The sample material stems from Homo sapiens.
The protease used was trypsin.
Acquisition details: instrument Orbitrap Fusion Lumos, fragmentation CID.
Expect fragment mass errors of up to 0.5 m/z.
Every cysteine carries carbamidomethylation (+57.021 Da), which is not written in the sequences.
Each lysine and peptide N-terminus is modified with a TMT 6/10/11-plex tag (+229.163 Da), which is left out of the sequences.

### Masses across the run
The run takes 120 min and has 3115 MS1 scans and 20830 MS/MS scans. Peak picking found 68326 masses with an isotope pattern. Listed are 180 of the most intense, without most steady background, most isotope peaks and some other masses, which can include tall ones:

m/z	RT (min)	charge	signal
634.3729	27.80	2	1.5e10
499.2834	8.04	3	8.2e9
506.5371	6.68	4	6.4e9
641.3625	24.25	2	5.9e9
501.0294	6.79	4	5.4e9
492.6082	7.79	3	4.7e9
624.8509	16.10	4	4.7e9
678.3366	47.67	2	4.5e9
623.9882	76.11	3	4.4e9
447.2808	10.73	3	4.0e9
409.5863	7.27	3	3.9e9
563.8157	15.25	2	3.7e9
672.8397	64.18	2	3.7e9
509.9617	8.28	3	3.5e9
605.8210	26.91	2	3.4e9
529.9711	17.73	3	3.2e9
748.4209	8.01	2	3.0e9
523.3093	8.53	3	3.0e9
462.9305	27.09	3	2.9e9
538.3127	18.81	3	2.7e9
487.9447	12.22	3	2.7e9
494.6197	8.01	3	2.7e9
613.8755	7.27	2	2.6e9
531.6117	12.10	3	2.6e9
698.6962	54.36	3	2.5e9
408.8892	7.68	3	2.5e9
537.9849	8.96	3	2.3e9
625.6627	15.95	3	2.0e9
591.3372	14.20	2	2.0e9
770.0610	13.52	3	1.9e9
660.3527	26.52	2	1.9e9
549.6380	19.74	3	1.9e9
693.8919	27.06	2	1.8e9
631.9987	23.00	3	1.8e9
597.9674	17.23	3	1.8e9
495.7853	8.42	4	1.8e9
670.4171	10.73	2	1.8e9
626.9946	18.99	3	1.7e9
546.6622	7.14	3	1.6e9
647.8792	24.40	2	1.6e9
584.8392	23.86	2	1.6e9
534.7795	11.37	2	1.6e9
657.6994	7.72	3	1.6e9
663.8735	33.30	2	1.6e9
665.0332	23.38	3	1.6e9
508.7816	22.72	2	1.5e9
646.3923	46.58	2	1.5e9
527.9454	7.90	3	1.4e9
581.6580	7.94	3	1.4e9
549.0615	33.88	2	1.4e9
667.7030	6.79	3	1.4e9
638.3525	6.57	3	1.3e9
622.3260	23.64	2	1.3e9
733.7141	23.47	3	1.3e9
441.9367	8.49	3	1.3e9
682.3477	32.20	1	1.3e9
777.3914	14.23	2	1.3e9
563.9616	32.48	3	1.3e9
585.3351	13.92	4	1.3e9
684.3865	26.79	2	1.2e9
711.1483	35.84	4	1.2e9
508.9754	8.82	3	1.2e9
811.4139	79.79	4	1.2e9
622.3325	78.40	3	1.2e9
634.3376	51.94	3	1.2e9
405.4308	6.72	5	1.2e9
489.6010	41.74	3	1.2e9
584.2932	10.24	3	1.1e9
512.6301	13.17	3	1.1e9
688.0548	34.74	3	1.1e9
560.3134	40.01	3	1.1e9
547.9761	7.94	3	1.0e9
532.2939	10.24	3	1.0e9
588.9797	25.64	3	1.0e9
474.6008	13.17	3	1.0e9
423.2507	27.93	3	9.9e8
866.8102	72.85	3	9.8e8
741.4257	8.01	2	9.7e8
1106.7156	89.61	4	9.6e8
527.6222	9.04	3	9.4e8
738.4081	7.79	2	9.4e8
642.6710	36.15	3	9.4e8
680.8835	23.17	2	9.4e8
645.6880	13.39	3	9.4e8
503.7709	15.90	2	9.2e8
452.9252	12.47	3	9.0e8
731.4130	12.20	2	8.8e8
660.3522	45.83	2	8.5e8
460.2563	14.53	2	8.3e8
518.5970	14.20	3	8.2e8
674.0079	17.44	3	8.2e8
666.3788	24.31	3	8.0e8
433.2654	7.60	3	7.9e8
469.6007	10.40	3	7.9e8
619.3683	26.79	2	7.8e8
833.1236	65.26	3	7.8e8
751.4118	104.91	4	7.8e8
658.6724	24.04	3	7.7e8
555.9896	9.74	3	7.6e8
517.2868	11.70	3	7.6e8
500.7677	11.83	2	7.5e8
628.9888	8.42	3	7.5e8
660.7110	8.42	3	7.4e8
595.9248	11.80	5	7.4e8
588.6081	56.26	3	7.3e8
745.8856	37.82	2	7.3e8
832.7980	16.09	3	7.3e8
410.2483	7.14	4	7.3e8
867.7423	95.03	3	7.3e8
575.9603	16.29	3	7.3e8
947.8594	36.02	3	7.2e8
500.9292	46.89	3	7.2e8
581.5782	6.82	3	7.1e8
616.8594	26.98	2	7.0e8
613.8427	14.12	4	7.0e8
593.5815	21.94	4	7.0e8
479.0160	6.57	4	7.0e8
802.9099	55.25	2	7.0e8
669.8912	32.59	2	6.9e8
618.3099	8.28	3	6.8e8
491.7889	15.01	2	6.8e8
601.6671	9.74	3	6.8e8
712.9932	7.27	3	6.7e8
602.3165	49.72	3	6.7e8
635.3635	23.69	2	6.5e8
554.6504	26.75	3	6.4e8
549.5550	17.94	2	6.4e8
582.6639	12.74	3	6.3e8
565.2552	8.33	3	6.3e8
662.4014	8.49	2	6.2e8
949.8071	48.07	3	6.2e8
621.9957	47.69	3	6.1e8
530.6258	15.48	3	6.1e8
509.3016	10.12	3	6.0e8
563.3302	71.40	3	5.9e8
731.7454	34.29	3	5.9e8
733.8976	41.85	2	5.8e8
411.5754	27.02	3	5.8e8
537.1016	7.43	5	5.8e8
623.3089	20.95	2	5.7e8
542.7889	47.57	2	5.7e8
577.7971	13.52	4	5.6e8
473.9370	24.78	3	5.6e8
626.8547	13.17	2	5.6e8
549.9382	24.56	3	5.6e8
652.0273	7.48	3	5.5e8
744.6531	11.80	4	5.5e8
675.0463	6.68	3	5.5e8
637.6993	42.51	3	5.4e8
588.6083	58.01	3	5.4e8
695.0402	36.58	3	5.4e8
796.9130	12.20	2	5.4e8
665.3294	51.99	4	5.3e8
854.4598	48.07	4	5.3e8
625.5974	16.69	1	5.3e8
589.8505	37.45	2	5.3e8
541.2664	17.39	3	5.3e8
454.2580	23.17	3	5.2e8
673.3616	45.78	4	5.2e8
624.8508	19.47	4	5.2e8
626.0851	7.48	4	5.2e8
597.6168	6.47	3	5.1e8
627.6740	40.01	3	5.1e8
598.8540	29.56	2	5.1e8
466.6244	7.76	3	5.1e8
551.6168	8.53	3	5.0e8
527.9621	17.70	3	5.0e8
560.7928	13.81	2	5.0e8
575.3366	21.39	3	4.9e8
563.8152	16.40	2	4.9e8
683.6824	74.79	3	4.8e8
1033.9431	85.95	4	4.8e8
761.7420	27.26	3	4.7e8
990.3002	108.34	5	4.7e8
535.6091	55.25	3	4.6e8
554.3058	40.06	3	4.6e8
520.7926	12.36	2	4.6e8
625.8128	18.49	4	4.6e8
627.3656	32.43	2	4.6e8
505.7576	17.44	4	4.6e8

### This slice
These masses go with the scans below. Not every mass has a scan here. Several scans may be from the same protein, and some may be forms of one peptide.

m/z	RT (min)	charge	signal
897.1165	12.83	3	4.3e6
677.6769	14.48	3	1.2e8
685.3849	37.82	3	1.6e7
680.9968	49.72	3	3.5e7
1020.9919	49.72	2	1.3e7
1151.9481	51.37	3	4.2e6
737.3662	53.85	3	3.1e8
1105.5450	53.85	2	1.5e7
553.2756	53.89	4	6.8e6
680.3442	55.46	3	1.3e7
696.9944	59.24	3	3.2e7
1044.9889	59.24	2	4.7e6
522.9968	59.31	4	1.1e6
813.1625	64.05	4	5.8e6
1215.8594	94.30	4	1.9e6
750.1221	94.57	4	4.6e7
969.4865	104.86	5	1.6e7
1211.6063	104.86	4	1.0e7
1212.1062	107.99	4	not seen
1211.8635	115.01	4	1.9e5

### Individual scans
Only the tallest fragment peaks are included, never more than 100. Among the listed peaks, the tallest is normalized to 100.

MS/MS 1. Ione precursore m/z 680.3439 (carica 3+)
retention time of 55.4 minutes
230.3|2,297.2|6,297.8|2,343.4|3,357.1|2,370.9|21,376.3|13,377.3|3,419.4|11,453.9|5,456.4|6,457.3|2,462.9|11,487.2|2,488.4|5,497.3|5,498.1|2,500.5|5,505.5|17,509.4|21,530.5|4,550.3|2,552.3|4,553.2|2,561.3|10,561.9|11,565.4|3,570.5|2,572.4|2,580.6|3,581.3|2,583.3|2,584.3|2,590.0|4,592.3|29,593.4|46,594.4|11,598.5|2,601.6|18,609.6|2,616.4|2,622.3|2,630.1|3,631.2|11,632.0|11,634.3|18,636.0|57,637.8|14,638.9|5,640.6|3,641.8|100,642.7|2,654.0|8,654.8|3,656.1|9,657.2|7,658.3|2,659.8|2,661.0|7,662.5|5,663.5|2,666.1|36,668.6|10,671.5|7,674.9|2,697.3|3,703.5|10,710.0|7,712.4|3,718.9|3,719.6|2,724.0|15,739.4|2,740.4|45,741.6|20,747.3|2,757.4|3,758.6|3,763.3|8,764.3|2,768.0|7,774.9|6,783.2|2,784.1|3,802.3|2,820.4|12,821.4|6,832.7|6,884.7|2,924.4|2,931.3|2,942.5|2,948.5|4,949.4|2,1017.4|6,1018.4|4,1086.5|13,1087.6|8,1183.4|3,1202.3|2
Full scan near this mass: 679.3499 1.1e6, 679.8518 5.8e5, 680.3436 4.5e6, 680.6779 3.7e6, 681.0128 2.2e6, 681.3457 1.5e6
Ions assigned:
m/z 376.3: y1
m/z 505.5: y2
m/z 634.3: y3
m/z 763.3: y4
m/z 820.4: y5
m/z 948.5: y6
m/z 724.0: y10++
m/z 343.4: b1
m/z 456.4: b2
m/z 593.4: b3
m/z 740.4: b4
m/z 370.9: b4++
m/z 419.4: b5++
m/z 462.9: b6++
m/z 703.5: b10++
m/z 768.0: b11++
m/z 1017.4: y7-H3PO4
m/z 509.4: y7-H3PO4++
m/z 497.3: b7-H3PO4++
m/z 561.3: b8-H3PO4++
m/z 590.0: b9-H3PO4++
m/z 718.9: b11-H3PO4++
m/z 565.4: a3
m/z 377.3: y1 13C
m/z 457.3: b2 13C
m/z 594.4: b3 13C
m/z 741.6: b4 13C
m/z 764.3: y4 13C
m/z 821.4: y5 13C
m/z 949.4: y6 13C
m/z 1018.4: y7-H3PO4 13C
Proposed peptide: LLHFPSS[+79.9663]QGEEEK
Reliability: 0.80
Competing matches: LLHFPS[+79.9663]SQGEEEK - 0.20
Source protein: TP53-binding protein 1 (TP53BP1, Q12888)

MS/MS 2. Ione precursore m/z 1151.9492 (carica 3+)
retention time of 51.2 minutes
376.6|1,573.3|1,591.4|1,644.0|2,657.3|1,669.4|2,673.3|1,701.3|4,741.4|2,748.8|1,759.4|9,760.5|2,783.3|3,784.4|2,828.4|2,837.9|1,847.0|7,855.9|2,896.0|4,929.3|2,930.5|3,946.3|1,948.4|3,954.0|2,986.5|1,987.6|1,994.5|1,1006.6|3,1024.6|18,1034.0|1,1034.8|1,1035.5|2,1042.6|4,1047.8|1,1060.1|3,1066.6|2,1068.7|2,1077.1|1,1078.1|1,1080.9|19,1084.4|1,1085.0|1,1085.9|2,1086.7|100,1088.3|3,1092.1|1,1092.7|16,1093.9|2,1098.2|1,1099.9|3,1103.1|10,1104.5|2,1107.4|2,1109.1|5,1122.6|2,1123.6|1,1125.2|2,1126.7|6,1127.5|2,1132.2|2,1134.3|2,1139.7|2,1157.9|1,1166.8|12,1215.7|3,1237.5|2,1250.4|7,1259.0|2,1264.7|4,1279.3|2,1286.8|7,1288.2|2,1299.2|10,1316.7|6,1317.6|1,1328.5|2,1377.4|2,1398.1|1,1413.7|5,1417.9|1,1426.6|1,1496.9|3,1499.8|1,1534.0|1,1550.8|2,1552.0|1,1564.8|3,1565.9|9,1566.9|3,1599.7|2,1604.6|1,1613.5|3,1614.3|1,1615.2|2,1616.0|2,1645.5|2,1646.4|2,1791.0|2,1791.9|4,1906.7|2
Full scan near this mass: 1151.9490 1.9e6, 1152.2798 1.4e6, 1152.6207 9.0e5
Ions assigned:
m/z 759.4: y5
m/z 1122.6: y8
m/z 1237.5: y9
m/z 1791.0: y12
m/z 896.0: y12++
m/z 1377.4: y18++
m/z 701.3: b4
m/z 1286.8: b7
m/z 1109.1: b13++
m/z 1166.8: b14++
m/z 1264.7: b16++
m/z 828.4: y6-H3PO4
m/z 1024.6: y8-H3PO4
m/z 1104.5: y8-H2O
m/z 1139.7: y9-H3PO4
m/z 847.0: y12-H3PO4++
m/z 1035.5: y15-H3PO4++
m/z 1565.9: b10-H3PO4
m/z 783.3: b10-H3PO4++
m/z 1060.1: b13-H3PO4++
m/z 1215.7: b16-H3PO4++
m/z 1299.2: b17-H3PO4++
m/z 760.5: y5 13C
m/z 1123.6: y8 13C
m/z 1566.9: b10-H3PO4 13C
Proposed peptide: QSQQPMKPIS[+79.9663]PVKDPVS[+79.9663]PASQK
Reliability: 0.99
Source protein: TP53-binding protein 1 (TP53BP1, Q12888)

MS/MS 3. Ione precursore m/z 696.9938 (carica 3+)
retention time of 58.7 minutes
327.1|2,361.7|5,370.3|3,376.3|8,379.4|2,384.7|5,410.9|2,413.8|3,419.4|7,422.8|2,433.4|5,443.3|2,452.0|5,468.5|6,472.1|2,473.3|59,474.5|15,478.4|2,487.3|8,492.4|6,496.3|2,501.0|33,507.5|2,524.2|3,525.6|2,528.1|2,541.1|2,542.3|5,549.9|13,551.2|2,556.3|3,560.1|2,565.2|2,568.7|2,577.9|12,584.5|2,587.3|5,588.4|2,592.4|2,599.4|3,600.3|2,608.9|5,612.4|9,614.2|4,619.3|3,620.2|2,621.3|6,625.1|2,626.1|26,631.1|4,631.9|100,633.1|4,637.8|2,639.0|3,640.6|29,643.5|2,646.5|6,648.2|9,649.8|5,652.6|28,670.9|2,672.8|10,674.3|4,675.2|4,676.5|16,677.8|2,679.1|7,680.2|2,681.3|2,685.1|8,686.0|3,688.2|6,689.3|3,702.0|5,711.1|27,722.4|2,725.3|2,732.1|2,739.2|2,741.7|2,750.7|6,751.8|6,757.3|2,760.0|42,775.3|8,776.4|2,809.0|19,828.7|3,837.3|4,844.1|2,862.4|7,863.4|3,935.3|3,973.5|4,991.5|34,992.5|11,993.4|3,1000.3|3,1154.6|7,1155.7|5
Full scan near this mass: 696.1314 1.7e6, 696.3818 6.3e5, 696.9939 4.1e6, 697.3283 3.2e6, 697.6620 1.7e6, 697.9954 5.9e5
Ions assigned:
m/z 376.3: y1
m/z 473.3: y2
m/z 640.6: y3
m/z 935.3: y5
m/z 549.9: y6++
m/z 587.3: b3
m/z 674.3: b4
m/z 775.3: b5
m/z 862.4: b6
m/z 991.5: b7
m/z 1154.6: b8
m/z 577.9: b8++
m/z 542.3: y3-H3PO4
m/z 837.3: y5-H3PO4
m/z 501.0: y6-H3PO4++
m/z 612.4: b9-H3PO4++
m/z 676.5: b10-H3PO4++
m/z 760.0: b11-H3PO4++
m/z 474.5: y2 13C
m/z 588.4: b3 13C
m/z 776.4: b5 13C
m/z 863.4: b6 13C
m/z 992.5: b7 13C
m/z 1155.7: b8 13C
Proposed peptide: LMLSTSEYS[+79.9663]QS[+79.9663]PK
Reliability: 0.99
Source protein: TP53-binding protein 1 (TP53BP1, Q12888)

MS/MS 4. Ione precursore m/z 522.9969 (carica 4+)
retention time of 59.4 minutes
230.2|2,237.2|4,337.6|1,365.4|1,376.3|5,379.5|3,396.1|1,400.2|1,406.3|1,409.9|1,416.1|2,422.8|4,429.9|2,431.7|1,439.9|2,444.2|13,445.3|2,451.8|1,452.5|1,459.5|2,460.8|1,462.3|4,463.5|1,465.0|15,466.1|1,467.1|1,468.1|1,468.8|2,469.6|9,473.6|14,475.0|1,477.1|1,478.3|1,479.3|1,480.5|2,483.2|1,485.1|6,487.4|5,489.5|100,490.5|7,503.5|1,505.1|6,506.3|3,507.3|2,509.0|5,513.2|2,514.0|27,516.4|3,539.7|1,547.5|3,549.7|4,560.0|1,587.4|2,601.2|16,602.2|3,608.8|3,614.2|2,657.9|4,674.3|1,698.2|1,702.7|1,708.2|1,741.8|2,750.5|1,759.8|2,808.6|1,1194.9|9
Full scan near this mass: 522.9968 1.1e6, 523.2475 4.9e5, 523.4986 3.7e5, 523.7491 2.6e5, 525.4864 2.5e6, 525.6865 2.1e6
Ions assigned:
m/z 376.3: y1
m/z 473.6: y2
m/z 237.2: y2++
m/z 549.7: y6++
m/z 614.2: y7++
m/z 657.9: y8++
m/z 587.4: b3
m/z 608.8: y8-H3PO4++
m/z 422.8: b6-H2O++
m/z 487.4: b7-H2O++
Proposed peptide: LMLSTSEYS[+79.9663]QS[+79.9663]PK
Reliability: 0.40
Competing matches: LMLSTS[+79.9663]EYSQS[+79.9663]PK - 0.25; LMLSTS[+79.9663]EYS[+79.9663]QSPK - 0.05; LMLSTSEY[+79.9663]SQS[+79.9663]PK - 0.05
Source protein: TP53-binding protein 1 (TP53BP1, Q12888), if the peptide is right

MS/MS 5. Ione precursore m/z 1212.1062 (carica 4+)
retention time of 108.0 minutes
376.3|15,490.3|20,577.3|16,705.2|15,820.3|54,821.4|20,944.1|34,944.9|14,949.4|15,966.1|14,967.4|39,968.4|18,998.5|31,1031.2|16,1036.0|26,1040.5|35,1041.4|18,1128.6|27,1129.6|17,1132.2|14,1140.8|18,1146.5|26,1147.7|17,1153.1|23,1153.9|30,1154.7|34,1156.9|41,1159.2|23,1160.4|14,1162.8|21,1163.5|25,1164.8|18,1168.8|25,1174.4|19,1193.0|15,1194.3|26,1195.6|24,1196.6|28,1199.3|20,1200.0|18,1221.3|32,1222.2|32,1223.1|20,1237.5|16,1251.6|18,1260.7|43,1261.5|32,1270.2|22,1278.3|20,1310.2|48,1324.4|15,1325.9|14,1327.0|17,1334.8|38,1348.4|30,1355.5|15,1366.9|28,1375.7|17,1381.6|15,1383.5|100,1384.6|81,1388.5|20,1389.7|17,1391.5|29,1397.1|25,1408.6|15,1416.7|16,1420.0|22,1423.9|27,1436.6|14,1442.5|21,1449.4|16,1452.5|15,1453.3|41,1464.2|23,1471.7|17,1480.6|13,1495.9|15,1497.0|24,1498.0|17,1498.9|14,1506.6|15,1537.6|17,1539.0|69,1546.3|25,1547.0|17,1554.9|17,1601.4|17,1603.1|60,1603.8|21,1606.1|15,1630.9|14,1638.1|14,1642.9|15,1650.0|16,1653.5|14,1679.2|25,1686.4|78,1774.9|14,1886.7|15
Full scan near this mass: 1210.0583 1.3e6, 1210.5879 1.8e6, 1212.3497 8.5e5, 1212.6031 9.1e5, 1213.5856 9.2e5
Ions assigned:
m/z 376.3: y1
m/z 490.3: y2
m/z 577.3: y3
m/z 705.2: y4
m/z 820.3: y5
m/z 967.4: y6
m/z 1195.6: y8
m/z 1452.5: y10
m/z 1153.1: y18++
m/z 1453.3: y34+++
m/z 1128.6: b8
m/z 1388.5: b10
m/z 1383.5: b20++
m/z 998.5: b7-NH3
m/z 1221.3: b18-H3PO4++
m/z 944.1: y20+++ or b15++
m/z 821.4: y5 13C
m/z 968.4: y6 13C
m/z 1129.6: b8 13C
m/z 1389.7: b10 13C
Proposed peptide: EQLSAQELMESGLQIQKS[+79.9663]PEPEVLSTQEDLFDQSNK picked at isotope +2
Reliability: 0.55
Competing matches: EQLSAQELMES[+79.9663]GLQIQKSPEPEVLSTQEDLFDQSNK picked at isotope +2 - 0.20; EQLS[+79.9663]AQELMESGLQIQKSPEPEVLSTQEDLFDQSNK picked at isotope +2 - 0.10
Source protein: TP53-binding protein 1 (TP53BP1, Q12888)

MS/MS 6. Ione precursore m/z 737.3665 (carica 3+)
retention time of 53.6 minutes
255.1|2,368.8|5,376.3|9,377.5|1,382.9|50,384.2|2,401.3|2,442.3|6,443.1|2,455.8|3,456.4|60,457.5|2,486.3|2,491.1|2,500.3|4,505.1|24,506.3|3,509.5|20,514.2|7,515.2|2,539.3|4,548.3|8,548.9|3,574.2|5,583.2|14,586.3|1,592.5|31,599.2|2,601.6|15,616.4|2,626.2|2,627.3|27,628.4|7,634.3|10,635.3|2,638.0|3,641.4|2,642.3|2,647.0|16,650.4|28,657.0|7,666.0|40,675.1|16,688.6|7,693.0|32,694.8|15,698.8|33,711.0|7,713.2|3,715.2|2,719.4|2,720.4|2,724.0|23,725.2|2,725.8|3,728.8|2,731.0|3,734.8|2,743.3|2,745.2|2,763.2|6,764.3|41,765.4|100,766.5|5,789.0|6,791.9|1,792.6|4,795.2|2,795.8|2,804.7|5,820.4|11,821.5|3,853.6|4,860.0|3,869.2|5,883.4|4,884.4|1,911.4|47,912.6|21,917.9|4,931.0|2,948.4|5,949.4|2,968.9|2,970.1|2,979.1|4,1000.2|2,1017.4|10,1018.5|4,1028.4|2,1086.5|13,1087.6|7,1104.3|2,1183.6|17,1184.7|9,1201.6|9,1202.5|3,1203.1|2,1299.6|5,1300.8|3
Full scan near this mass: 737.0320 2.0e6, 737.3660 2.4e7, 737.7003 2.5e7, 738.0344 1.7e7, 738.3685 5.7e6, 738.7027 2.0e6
Ions assigned:
m/z 376.3: y1
m/z 634.3: y3
m/z 763.2: y4
m/z 820.4: y5
m/z 948.4: y6
m/z 1299.6: y9
m/z 650.4: y9++
m/z 724.0: y10++
m/z 514.2: b3
m/z 627.3: b4
m/z 764.3: b5
m/z 382.9: b5++
m/z 911.4: b6
m/z 456.4: b6++
m/z 548.3: b8++
m/z 789.0: b12++
m/z 917.9: b14++
m/z 1017.4: y7-H3PO4
m/z 509.5: y7-H3PO4++
m/z 1201.6: y9-H3PO4
m/z 743.3: y11-H3PO4++
m/z 583.2: b9-H3PO4++
m/z 647.0: b10-H3PO4++
m/z 883.4: a6
m/z 505.1: y2 or b7++
m/z 601.6: y8++ or y9-H3PO4++
m/z 675.1: b11-H3PO4++ or y10-H3PO4++
m/z 377.5: y1 13C
m/z 515.2: b3 13C
m/z 628.4: b4 13C
m/z 635.3: y3 13C
m/z 821.5: y5 13C
m/z 912.6: b6 13C
m/z 949.4: y6 13C
m/z 1018.5: y7-H3PO4 13C
Proposed peptide: GNLLHFPSS[+79.9663]QGEEEK
Reliability: 0.65
Competing matches: GNLLHFPS[+79.9663]SQGEEEK - 0.30
Source protein: TP53-binding protein 1 (TP53BP1, Q12888)

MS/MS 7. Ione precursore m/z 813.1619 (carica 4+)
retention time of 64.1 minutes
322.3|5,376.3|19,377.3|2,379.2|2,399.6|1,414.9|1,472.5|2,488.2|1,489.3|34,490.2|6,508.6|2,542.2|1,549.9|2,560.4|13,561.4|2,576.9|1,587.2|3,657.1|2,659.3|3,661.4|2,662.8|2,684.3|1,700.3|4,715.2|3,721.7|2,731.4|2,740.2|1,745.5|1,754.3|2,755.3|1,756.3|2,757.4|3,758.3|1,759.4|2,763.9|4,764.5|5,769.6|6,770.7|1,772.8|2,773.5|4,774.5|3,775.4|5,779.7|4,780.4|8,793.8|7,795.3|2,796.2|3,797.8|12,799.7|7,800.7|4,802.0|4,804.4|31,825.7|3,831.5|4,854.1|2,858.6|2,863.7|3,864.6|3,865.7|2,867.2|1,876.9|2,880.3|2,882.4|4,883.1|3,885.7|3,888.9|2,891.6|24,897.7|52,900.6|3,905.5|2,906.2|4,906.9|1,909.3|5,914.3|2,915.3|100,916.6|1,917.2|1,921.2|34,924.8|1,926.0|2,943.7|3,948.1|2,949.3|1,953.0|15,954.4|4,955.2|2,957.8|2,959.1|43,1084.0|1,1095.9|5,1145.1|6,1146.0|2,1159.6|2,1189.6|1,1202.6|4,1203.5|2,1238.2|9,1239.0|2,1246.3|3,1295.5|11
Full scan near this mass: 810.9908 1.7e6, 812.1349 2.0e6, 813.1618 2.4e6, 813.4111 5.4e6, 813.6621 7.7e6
Ions assigned:
m/z 376.3: y1
m/z 489.3: y2
m/z 560.4: y3
m/z 661.4: y4
m/z 775.4: y5
m/z 954.4: b15++
m/z 1145.1: b18++
m/z 1238.2: b20++
m/z 1295.5: b21++
m/z 1246.3: b21-H3PO4++
m/z 797.8: y12-H2O++ or y12-NH3++
m/z 377.3: y1 13C
m/z 490.2: y2 13C
m/z 561.4: y3 13C
Proposed peptide: EQLQSVTTNSGYTRLS[+79.9663]DVDANTAIK
Reliability: 0.55
Competing matches: EQLQSVTTNSGYT[+79.9663]RLSDVDANTAIK - 0.15; EQLQSVTTNS[+79.9663]GYTRLSDVDANTAIK - 0.05; EQLQS[+79.9663]VTTNSGYTRLSDVDANTAIK - 0.05
Source protein: TP53-binding protein 1 (TP53BP1, Q12888)

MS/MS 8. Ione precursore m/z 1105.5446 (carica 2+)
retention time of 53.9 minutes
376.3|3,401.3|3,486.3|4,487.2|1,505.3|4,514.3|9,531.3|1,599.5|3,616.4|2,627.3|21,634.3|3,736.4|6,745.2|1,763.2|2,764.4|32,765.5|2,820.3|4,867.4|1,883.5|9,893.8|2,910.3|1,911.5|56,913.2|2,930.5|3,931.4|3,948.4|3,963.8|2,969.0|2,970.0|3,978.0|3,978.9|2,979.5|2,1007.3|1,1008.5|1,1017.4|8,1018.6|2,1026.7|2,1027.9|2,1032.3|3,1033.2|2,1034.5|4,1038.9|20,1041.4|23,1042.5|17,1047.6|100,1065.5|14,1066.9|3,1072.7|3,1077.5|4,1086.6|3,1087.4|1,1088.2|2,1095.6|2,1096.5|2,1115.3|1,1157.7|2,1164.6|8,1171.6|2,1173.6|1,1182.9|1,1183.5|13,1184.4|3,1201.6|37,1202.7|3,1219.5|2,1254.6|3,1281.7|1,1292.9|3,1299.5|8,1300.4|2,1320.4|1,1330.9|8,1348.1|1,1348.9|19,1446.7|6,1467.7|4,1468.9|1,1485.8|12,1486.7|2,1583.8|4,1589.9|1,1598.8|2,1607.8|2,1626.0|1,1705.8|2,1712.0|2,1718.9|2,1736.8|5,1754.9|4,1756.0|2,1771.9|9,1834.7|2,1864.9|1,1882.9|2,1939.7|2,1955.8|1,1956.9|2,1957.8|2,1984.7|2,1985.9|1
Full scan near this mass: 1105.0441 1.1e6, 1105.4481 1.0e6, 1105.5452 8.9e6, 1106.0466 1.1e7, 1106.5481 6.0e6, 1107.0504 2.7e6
Ions assigned:
m/z 376.3: y1
m/z 505.3: y2
m/z 634.3: y3
m/z 820.3: y5
m/z 948.4: y6
m/z 1299.5: y9
m/z 1583.8: y11
m/z 401.3: b2
m/z 514.3: b3
m/z 627.3: b4
m/z 764.4: b5
m/z 911.5: b6
m/z 1095.6: b8
m/z 930.5: y6-H2O
m/z 931.4: y6-NH3
m/z 1017.4: y7-H3PO4
m/z 1201.6: y9-H3PO4
m/z 1485.8: y11-H3PO4
m/z 1598.8: y12-H3PO4
m/z 1077.5: b8-H2O
m/z 1164.6: b9-H3PO4
m/z 1607.8: b13-H3PO4
m/z 1736.8: b14-H3PO4
m/z 486.3: a3
m/z 599.5: a4
m/z 736.4: a5
m/z 883.5: a6
m/z 1096.5: prec-H2O++
m/z 765.5: b5 13C
m/z 1202.7: y9-H3PO4 13C
m/z 1300.4: y9 13C
m/z 1486.7: y11-H3PO4 13C
Proposed peptide: GNLLHFPSS[+79.9663]QGEEEK
Reliability: 0.95
Source protein: TP53-binding protein 1 (TP53BP1, Q12888)

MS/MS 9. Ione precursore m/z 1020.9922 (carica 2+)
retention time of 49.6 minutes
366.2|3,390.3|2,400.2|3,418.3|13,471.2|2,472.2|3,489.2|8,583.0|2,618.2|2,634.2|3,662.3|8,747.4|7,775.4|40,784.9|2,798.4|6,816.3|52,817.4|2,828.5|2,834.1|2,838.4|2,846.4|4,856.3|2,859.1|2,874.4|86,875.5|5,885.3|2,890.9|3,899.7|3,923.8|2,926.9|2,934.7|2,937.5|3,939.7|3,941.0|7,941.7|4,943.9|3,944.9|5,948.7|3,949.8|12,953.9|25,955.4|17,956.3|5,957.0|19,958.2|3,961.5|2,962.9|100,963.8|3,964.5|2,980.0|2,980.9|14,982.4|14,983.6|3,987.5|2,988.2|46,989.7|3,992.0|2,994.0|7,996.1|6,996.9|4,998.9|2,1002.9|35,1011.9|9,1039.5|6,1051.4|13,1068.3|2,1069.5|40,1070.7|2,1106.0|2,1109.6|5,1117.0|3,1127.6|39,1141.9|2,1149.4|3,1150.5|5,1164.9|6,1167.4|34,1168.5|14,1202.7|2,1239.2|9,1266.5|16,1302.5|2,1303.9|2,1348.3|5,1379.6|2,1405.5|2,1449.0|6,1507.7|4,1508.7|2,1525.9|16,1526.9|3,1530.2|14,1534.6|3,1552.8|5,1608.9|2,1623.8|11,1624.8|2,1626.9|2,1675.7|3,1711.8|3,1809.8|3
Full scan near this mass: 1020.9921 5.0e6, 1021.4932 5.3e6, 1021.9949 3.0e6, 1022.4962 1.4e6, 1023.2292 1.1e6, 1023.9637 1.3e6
Ions assigned:
m/z 489.2: y4
m/z 618.2: y5
m/z 816.3: y7
m/z 1167.4: y10
m/z 1266.5: y11
m/z 1379.6: y12
m/z 1623.8: y14
m/z 418.3: b2
m/z 662.3: b4
m/z 775.4: b5
m/z 874.4: b6
m/z 1552.8: b12
m/z 1809.8: b14
m/z 471.2: y4-H2O
m/z 472.2: y4-NH3
m/z 798.4: y7-H2O
m/z 1069.5: y10-H3PO4
m/z 1149.4: y10-H2O
m/z 1150.5: y10-NH3
m/z 1525.9: y14-H3PO4
m/z 1626.9: y15-H3PO4
m/z 400.2: b2-H2O
m/z 1127.6: b9-H3PO4
m/z 1534.6: b12-H2O
m/z 1711.8: b14-H3PO4
m/z 390.3: a2
m/z 747.4: a5
m/z 846.4: a6
m/z 1011.9: prec-H2O++
m/z 817.4: y7 13C
m/z 875.5: b6 13C
m/z 1526.9: y14-H3PO4 13C
m/z 1624.8: y14 13C
Proposed peptide: STPFIVPSS[+79.9663]PTEQEGR
Reliability: 0.95
Source protein: TP53-binding protein 1 (TP53BP1, Q12888)

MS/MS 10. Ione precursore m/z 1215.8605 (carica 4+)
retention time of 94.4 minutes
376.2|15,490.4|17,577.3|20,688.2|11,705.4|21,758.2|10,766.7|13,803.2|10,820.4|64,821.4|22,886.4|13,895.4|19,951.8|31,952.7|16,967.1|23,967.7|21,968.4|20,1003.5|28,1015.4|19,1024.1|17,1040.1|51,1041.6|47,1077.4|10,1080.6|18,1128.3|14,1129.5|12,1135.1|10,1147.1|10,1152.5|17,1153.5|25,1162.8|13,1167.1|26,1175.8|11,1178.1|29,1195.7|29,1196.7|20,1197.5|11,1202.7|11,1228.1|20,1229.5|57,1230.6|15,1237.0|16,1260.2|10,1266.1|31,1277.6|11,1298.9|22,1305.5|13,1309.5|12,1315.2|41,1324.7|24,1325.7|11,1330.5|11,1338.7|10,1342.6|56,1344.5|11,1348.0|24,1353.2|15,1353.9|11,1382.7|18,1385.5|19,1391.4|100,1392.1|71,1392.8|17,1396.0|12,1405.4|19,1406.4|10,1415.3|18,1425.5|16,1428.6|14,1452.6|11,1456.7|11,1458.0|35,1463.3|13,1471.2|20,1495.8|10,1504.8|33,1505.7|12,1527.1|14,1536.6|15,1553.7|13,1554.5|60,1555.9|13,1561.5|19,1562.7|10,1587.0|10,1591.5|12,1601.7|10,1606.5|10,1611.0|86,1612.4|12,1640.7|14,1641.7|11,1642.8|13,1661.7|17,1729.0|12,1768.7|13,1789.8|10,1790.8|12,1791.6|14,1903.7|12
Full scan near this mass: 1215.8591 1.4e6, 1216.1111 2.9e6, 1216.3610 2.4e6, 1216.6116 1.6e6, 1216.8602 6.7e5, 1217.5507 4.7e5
Ions assigned:
m/z 376.2: y1
m/z 490.4: y2
m/z 577.3: y3
m/z 705.4: y4
m/z 820.4: y5
m/z 967.7: y6
m/z 1080.6: y7
m/z 1195.7: y8
m/z 1324.7: y9
m/z 1553.7: y11
m/z 1640.7: y12
m/z 1040.1: y16++
m/z 1153.5: y18++
m/z 1237.0: y19++
m/z 1415.3: y20++
m/z 1392.1: y32+++
m/z 886.4: b6
m/z 1015.4: b7
m/z 1661.7: b13
m/z 1789.8: b14
m/z 1391.4: b20++
m/z 1768.7: b27++
m/z 1229.5: b18-H3PO4++
m/z 1342.6: b20-H3PO4++
m/z 1561.5: b24-H3PO4++
m/z 1452.6: y10 or y34-H2O+++
m/z 821.4: y5 13C
m/z 1196.7: y8 13C
m/z 1325.7: y9 13C
m/z 1641.7: y12 13C
m/z 1790.8: b14 13C
Proposed peptide: EQLSAQELM[+15.9949]ESGLQIQKS[+79.9663]PEPEVLSTQEDLFDQSNK picked at isotope +1
Reliability: 0.75
Competing matches: EQLSAQELM[+15.9949]ESGLQIQ[+0.9840]KS[+79.9663]PEPEVLSTQEDLFDQSNK - 0.10; EQLSAQELM[+15.9949]ESGLQIQKS[+79.9663]PEPEVLSTQ[+0.9840]EDLFDQSNK - 0.05
Source protein: TP53-binding protein 1 (TP53BP1, Q12888)

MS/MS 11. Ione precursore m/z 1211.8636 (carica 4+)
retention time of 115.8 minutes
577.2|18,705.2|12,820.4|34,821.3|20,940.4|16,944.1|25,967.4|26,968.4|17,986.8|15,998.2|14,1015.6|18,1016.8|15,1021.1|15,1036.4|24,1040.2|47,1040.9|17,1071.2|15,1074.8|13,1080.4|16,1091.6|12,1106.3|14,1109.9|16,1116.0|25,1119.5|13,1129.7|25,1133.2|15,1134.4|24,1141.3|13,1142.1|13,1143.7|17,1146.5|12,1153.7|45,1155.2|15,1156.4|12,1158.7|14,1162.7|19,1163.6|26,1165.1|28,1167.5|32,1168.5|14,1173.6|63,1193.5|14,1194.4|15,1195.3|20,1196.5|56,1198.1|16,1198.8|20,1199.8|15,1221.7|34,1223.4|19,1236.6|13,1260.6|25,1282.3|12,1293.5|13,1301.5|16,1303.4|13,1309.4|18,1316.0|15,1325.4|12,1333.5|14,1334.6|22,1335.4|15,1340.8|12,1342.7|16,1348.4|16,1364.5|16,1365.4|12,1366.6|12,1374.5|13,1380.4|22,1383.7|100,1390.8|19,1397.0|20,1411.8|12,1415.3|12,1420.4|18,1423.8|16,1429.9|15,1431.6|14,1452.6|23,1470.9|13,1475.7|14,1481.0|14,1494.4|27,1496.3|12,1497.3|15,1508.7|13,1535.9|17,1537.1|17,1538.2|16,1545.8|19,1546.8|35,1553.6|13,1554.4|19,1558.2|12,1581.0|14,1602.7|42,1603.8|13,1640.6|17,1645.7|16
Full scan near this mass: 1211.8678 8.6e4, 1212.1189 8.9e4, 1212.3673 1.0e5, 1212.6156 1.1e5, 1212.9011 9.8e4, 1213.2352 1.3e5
Ions assigned:
m/z 577.2: y3
m/z 705.2: y4
m/z 820.4: y5
m/z 967.4: y6
m/z 1080.4: y7
m/z 1452.6: y10
m/z 1553.6: y11
m/z 1640.6: y12
m/z 1040.2: y16++
m/z 1236.6: y19++
m/z 1535.9: y22++
m/z 1015.6: b7
m/z 1475.7: b11
m/z 1383.7: b20++
m/z 1431.6: b21++
m/z 1496.3: b22++
m/z 1545.8: b23++
m/z 1602.7: b24++
m/z 1645.7: b13 or b25++
m/z 821.3: y5 13C
m/z 968.4: y6 13C
Proposed peptide: EQLSAQELMESGLQIQKS[+79.9663]PEPEVLSTQEDLFDQSNK picked at isotope +1
Reliability: 0.75
Competing matches: EQLSAQ[+0.9840]ELMESGLQIQKS[+79.9663]PEPEVLSTQEDLFDQSNK - 0.05
Source protein: TP53-binding protein 1 (TP53BP1, Q12888), if the peptide is right

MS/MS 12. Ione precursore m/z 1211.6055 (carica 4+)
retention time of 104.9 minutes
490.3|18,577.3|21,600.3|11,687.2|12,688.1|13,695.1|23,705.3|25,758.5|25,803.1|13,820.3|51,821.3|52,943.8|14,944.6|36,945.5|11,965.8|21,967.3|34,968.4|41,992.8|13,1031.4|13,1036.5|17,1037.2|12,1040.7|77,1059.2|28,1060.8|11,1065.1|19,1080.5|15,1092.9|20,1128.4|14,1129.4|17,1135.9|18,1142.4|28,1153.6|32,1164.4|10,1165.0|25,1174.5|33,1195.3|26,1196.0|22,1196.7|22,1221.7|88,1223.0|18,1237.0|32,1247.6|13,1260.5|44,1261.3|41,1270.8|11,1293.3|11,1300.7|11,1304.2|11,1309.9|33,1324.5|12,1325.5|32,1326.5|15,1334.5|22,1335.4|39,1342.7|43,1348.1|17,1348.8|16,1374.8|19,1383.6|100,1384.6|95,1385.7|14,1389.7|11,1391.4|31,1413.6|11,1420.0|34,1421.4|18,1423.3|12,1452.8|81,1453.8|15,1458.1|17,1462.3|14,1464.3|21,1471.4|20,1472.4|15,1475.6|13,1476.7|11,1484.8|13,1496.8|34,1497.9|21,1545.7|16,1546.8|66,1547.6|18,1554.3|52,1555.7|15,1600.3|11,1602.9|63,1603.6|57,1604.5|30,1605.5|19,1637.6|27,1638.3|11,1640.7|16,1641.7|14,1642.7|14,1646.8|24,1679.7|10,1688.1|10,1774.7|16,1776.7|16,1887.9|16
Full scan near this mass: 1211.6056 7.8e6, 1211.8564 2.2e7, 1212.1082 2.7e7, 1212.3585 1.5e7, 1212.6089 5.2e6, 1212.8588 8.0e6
Ions assigned:
m/z 490.3: y2
m/z 577.3: y3
m/z 705.3: y4
m/z 820.3: y5
m/z 967.3: y6
m/z 1080.5: y7
m/z 1324.5: y9
m/z 1452.8: y10
m/z 1640.7: y12
m/z 1237.0: y19++
m/z 1600.3: y23++
m/z 600.3: b3
m/z 758.5: b5
m/z 1128.4: b8
m/z 1475.6: b11
m/z 1383.6: b20++
m/z 1545.7: b23++
m/z 1453.8: y10 13C
m/z 1476.7: b11 13C
m/z 1641.7: y12 13C
Proposed peptide: EQLSAQELMESGLQIQKS[+79.9663]PEPEVLSTQEDLFDQSNK
Reliability: 0.75
Competing matches: EQLSAQELMES[+79.9663]GLQIQKSPEPEVLSTQEDLFDQSNK - 0.15
Source protein: TP53-binding protein 1 (TP53BP1, Q12888)

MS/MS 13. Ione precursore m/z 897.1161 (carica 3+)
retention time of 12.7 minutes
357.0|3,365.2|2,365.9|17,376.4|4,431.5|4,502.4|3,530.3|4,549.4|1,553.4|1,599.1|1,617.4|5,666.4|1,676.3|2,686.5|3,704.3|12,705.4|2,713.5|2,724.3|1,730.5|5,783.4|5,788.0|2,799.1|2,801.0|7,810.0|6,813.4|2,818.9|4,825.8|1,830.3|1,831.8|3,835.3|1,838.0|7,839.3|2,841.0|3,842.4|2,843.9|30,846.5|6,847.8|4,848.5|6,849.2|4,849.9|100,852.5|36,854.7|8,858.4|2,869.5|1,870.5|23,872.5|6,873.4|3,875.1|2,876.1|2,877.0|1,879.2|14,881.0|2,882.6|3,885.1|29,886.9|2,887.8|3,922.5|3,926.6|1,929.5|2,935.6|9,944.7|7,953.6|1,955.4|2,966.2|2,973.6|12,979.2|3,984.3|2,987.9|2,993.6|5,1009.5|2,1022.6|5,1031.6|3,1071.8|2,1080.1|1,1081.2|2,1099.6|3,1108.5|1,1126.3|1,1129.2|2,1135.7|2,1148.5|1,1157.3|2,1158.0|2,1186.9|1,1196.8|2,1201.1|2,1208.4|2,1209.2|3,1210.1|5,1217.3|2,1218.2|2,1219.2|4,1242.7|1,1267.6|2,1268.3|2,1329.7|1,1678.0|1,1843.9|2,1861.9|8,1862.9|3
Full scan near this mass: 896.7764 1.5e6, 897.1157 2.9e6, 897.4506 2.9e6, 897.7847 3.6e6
Ions assigned:
m/z 376.4: y1
m/z 730.5: y4
m/z 365.9: y4++
m/z 1099.6: y7
m/z 993.6: y17++
m/z 530.3: b3
m/z 617.4: b4
m/z 704.3: b5
m/z 872.5: b7
m/z 973.6: b8
m/z 1329.7: b12
m/z 713.5: y4-NH3
m/z 810.0: y14-H3PO4++
m/z 849.9: y14-H2O++
m/z 944.7: y17-H3PO4++
m/z 1031.6: y19-H3PO4++
m/z 783.4: b6-H2O
m/z 1861.9: b18-H3PO4
m/z 502.4: a3
m/z 705.4: b5 13C
m/z 873.4: b7 13C
m/z 1862.9: b18-H3PO4 13C
Proposed peptide: SNVSSPATPTASSSSSTT[+79.9663]PTRK
Reliability: 0.30
Competing matches: SNVSSPATPTASSSSS[+79.9663]TTPTRK - 0.20; SNVSSPATPTASSSSST[+79.9663]TPTRK - 0.15; SNVSSPATPTASSS[+79.9663]SSTTPTRK - 0.10
Source protein: TP53-binding protein 1 (TP53BP1, Q12888), if the peptide is right

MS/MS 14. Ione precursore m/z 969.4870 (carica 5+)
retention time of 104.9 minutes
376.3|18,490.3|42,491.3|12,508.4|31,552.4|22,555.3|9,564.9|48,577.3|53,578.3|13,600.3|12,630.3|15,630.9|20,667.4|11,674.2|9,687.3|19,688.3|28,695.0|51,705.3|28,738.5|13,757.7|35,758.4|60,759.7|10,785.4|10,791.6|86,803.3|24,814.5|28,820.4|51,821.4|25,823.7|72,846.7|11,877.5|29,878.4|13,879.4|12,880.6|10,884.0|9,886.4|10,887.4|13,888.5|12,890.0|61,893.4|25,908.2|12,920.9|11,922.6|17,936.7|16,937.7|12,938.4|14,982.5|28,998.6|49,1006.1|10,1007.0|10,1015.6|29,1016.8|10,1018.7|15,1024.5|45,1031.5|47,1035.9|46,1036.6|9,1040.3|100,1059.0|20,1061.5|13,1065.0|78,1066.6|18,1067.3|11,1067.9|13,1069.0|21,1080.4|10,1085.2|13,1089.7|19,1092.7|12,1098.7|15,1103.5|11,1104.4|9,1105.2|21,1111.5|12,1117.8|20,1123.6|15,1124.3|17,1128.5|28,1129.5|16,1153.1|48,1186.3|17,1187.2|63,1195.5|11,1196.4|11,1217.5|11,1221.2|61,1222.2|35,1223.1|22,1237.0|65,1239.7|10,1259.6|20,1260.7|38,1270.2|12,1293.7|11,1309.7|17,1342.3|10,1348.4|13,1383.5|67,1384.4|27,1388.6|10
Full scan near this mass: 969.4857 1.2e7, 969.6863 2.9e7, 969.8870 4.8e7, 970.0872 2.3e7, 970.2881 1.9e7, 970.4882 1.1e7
Ions assigned:
m/z 376.3: y1
m/z 490.3: y2
m/z 577.3: y3
m/z 705.3: y4
m/z 820.4: y5
m/z 1195.5: y8
m/z 877.5: y13++
m/z 1153.1: y18++
m/z 1237.0: y19++
m/z 1024.5: y22+++
m/z 600.3: b3
m/z 687.3: b4
m/z 758.4: b5
m/z 886.4: b6
m/z 1015.6: b7
m/z 1259.6: b9
m/z 1388.6: b10
m/z 1383.5: b20++
m/z 688.3: y4-NH3
m/z 1111.5: b8-NH3
m/z 1221.2: b18-H3PO4++
m/z 491.3: y2 13C
m/z 578.3: y3 13C
m/z 821.4: y5 13C
Proposed peptide: EQLSAQELMESGLQIQKS[+79.9663]PEPEVLSTQEDLFDQSNK
Reliability: 0.70
Competing matches: EQLSAQELMES[+79.9663]GLQIQKSPEPEVLSTQEDLFDQSNK - 0.25
Source protein: TP53-binding protein 1 (TP53BP1, Q12888)

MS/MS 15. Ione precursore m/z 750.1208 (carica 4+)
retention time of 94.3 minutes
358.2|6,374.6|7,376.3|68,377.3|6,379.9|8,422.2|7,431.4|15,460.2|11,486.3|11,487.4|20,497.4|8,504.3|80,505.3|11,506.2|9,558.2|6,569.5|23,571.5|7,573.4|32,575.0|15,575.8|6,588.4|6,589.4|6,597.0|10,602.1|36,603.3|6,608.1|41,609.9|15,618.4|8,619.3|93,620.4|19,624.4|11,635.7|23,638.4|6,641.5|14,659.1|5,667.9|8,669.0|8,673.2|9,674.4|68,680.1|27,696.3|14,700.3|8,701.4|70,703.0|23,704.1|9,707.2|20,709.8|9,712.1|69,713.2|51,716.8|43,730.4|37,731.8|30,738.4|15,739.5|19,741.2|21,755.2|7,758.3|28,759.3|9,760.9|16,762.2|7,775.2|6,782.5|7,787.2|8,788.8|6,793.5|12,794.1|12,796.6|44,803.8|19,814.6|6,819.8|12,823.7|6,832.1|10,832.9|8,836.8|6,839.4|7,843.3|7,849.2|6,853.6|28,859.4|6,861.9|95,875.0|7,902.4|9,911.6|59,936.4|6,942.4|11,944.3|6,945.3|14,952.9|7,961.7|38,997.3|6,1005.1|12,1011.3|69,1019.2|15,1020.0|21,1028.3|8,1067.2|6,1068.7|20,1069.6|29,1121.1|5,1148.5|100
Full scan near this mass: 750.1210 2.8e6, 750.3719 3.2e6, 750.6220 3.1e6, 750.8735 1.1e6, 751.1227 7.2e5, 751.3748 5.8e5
Ions assigned:
m/z 376.3: y1
m/z 504.3: y2
m/z 619.3: y3
m/z 431.4: y5++
m/z 638.4: y9++
m/z 739.5: y11++
m/z 945.3: y15++
m/z 460.2: b2
m/z 573.4: b3
m/z 701.4: b4
m/z 696.3: b11++
m/z 760.9: b12++
m/z 796.6: b13++
m/z 861.9: b14++
m/z 911.6: b15++
m/z 961.7: b16++
m/z 486.3: y2-H2O
m/z 712.1: b12-H3PO4++
m/z 902.4: b15-H2O++
m/z 377.3: y1 13C
m/z 505.3: y2 13C
m/z 620.4: y3 13C
Proposed peptide: MVIQGPSS[+79.9663]PQGEAMVTDVLEDQK
Reliability: 0.80
Competing matches: MVIQGPS[+79.9663]SPQGEAMVTDVLEDQK - 0.15
Source protein: TP53-binding protein 1 (TP53BP1, Q12888)

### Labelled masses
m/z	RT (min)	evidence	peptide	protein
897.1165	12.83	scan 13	SNVSSPATPTASSSSSTT[+79.9663]PTRK (only a guess)	TP53BP1, if the peptide is right
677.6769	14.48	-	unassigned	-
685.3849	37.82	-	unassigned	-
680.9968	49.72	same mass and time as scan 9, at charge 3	STPFIVPSS[+79.9663]PTEQEGR	TP53BP1
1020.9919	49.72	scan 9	STPFIVPSS[+79.9663]PTEQEGR	TP53BP1
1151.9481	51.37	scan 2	QSQQPMKPIS[+79.9663]PVKDPVS[+79.9663]PASQK	TP53BP1
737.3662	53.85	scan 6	GNLLHFPSS[+79.9663]QGEEEK (site uncertain)	TP53BP1
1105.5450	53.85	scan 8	GNLLHFPSS[+79.9663]QGEEEK	TP53BP1
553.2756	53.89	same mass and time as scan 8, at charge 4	GNLLHFPSS[+79.9663]QGEEEK	TP53BP1
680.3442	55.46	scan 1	LLHFPSS[+79.9663]QGEEEK (site uncertain)	TP53BP1
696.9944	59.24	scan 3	LMLSTSEYS[+79.9663]QS[+79.9663]PK	TP53BP1
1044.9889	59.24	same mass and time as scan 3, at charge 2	LMLSTSEYS[+79.9663]QS[+79.9663]PK	TP53BP1
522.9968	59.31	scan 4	LMLSTSEYS[+79.9663]QS[+79.9663]PK (only a guess)	TP53BP1, if the peptide is right
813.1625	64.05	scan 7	EQLQSVTTNSGYTRLS[+79.9663]DVDANTAIK (site uncertain)	TP53BP1
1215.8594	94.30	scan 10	EQLSAQELM[+15.9949]ESGLQIQKS[+79.9663]PEPEVLSTQEDLFDQSNK picked at isotope +1 (uncertain)	TP53BP1
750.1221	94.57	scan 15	MVIQGPSS[+79.9663]PQGEAMVTDVLEDQK (site uncertain)	TP53BP1
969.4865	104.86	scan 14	EQLSAQELMESGLQIQKS[+79.9663]PEPEVLSTQEDLFDQSNK (site uncertain)	TP53BP1
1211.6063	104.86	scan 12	EQLSAQELMESGLQIQKS[+79.9663]PEPEVLSTQEDLFDQSNK (site uncertain)	TP53BP1
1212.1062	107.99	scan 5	EQLSAQELMESGLQIQKS[+79.9663]PEPEVLSTQEDLFDQSNK picked at isotope +2 (site uncertain)	TP53BP1
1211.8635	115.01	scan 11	EQLSAQELMESGLQIQKS[+79.9663]PEPEVLSTQEDLFDQSNK picked at isotope +1 (uncertain)	TP53BP1, if the peptide is right

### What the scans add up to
- Scans 1, 2, 3, 5, 6, 7, 8, 9, 10, 12, 14 and 15: 8 peptides of TP53-binding protein 1 (TP53BP1, Q12888). These scans cover residues 193-217, 277-312, 372-387, 515-527, 1060-1074 and 1085-1129 of its 1972 residues. Scans 4, 11 and 13 may belong here too.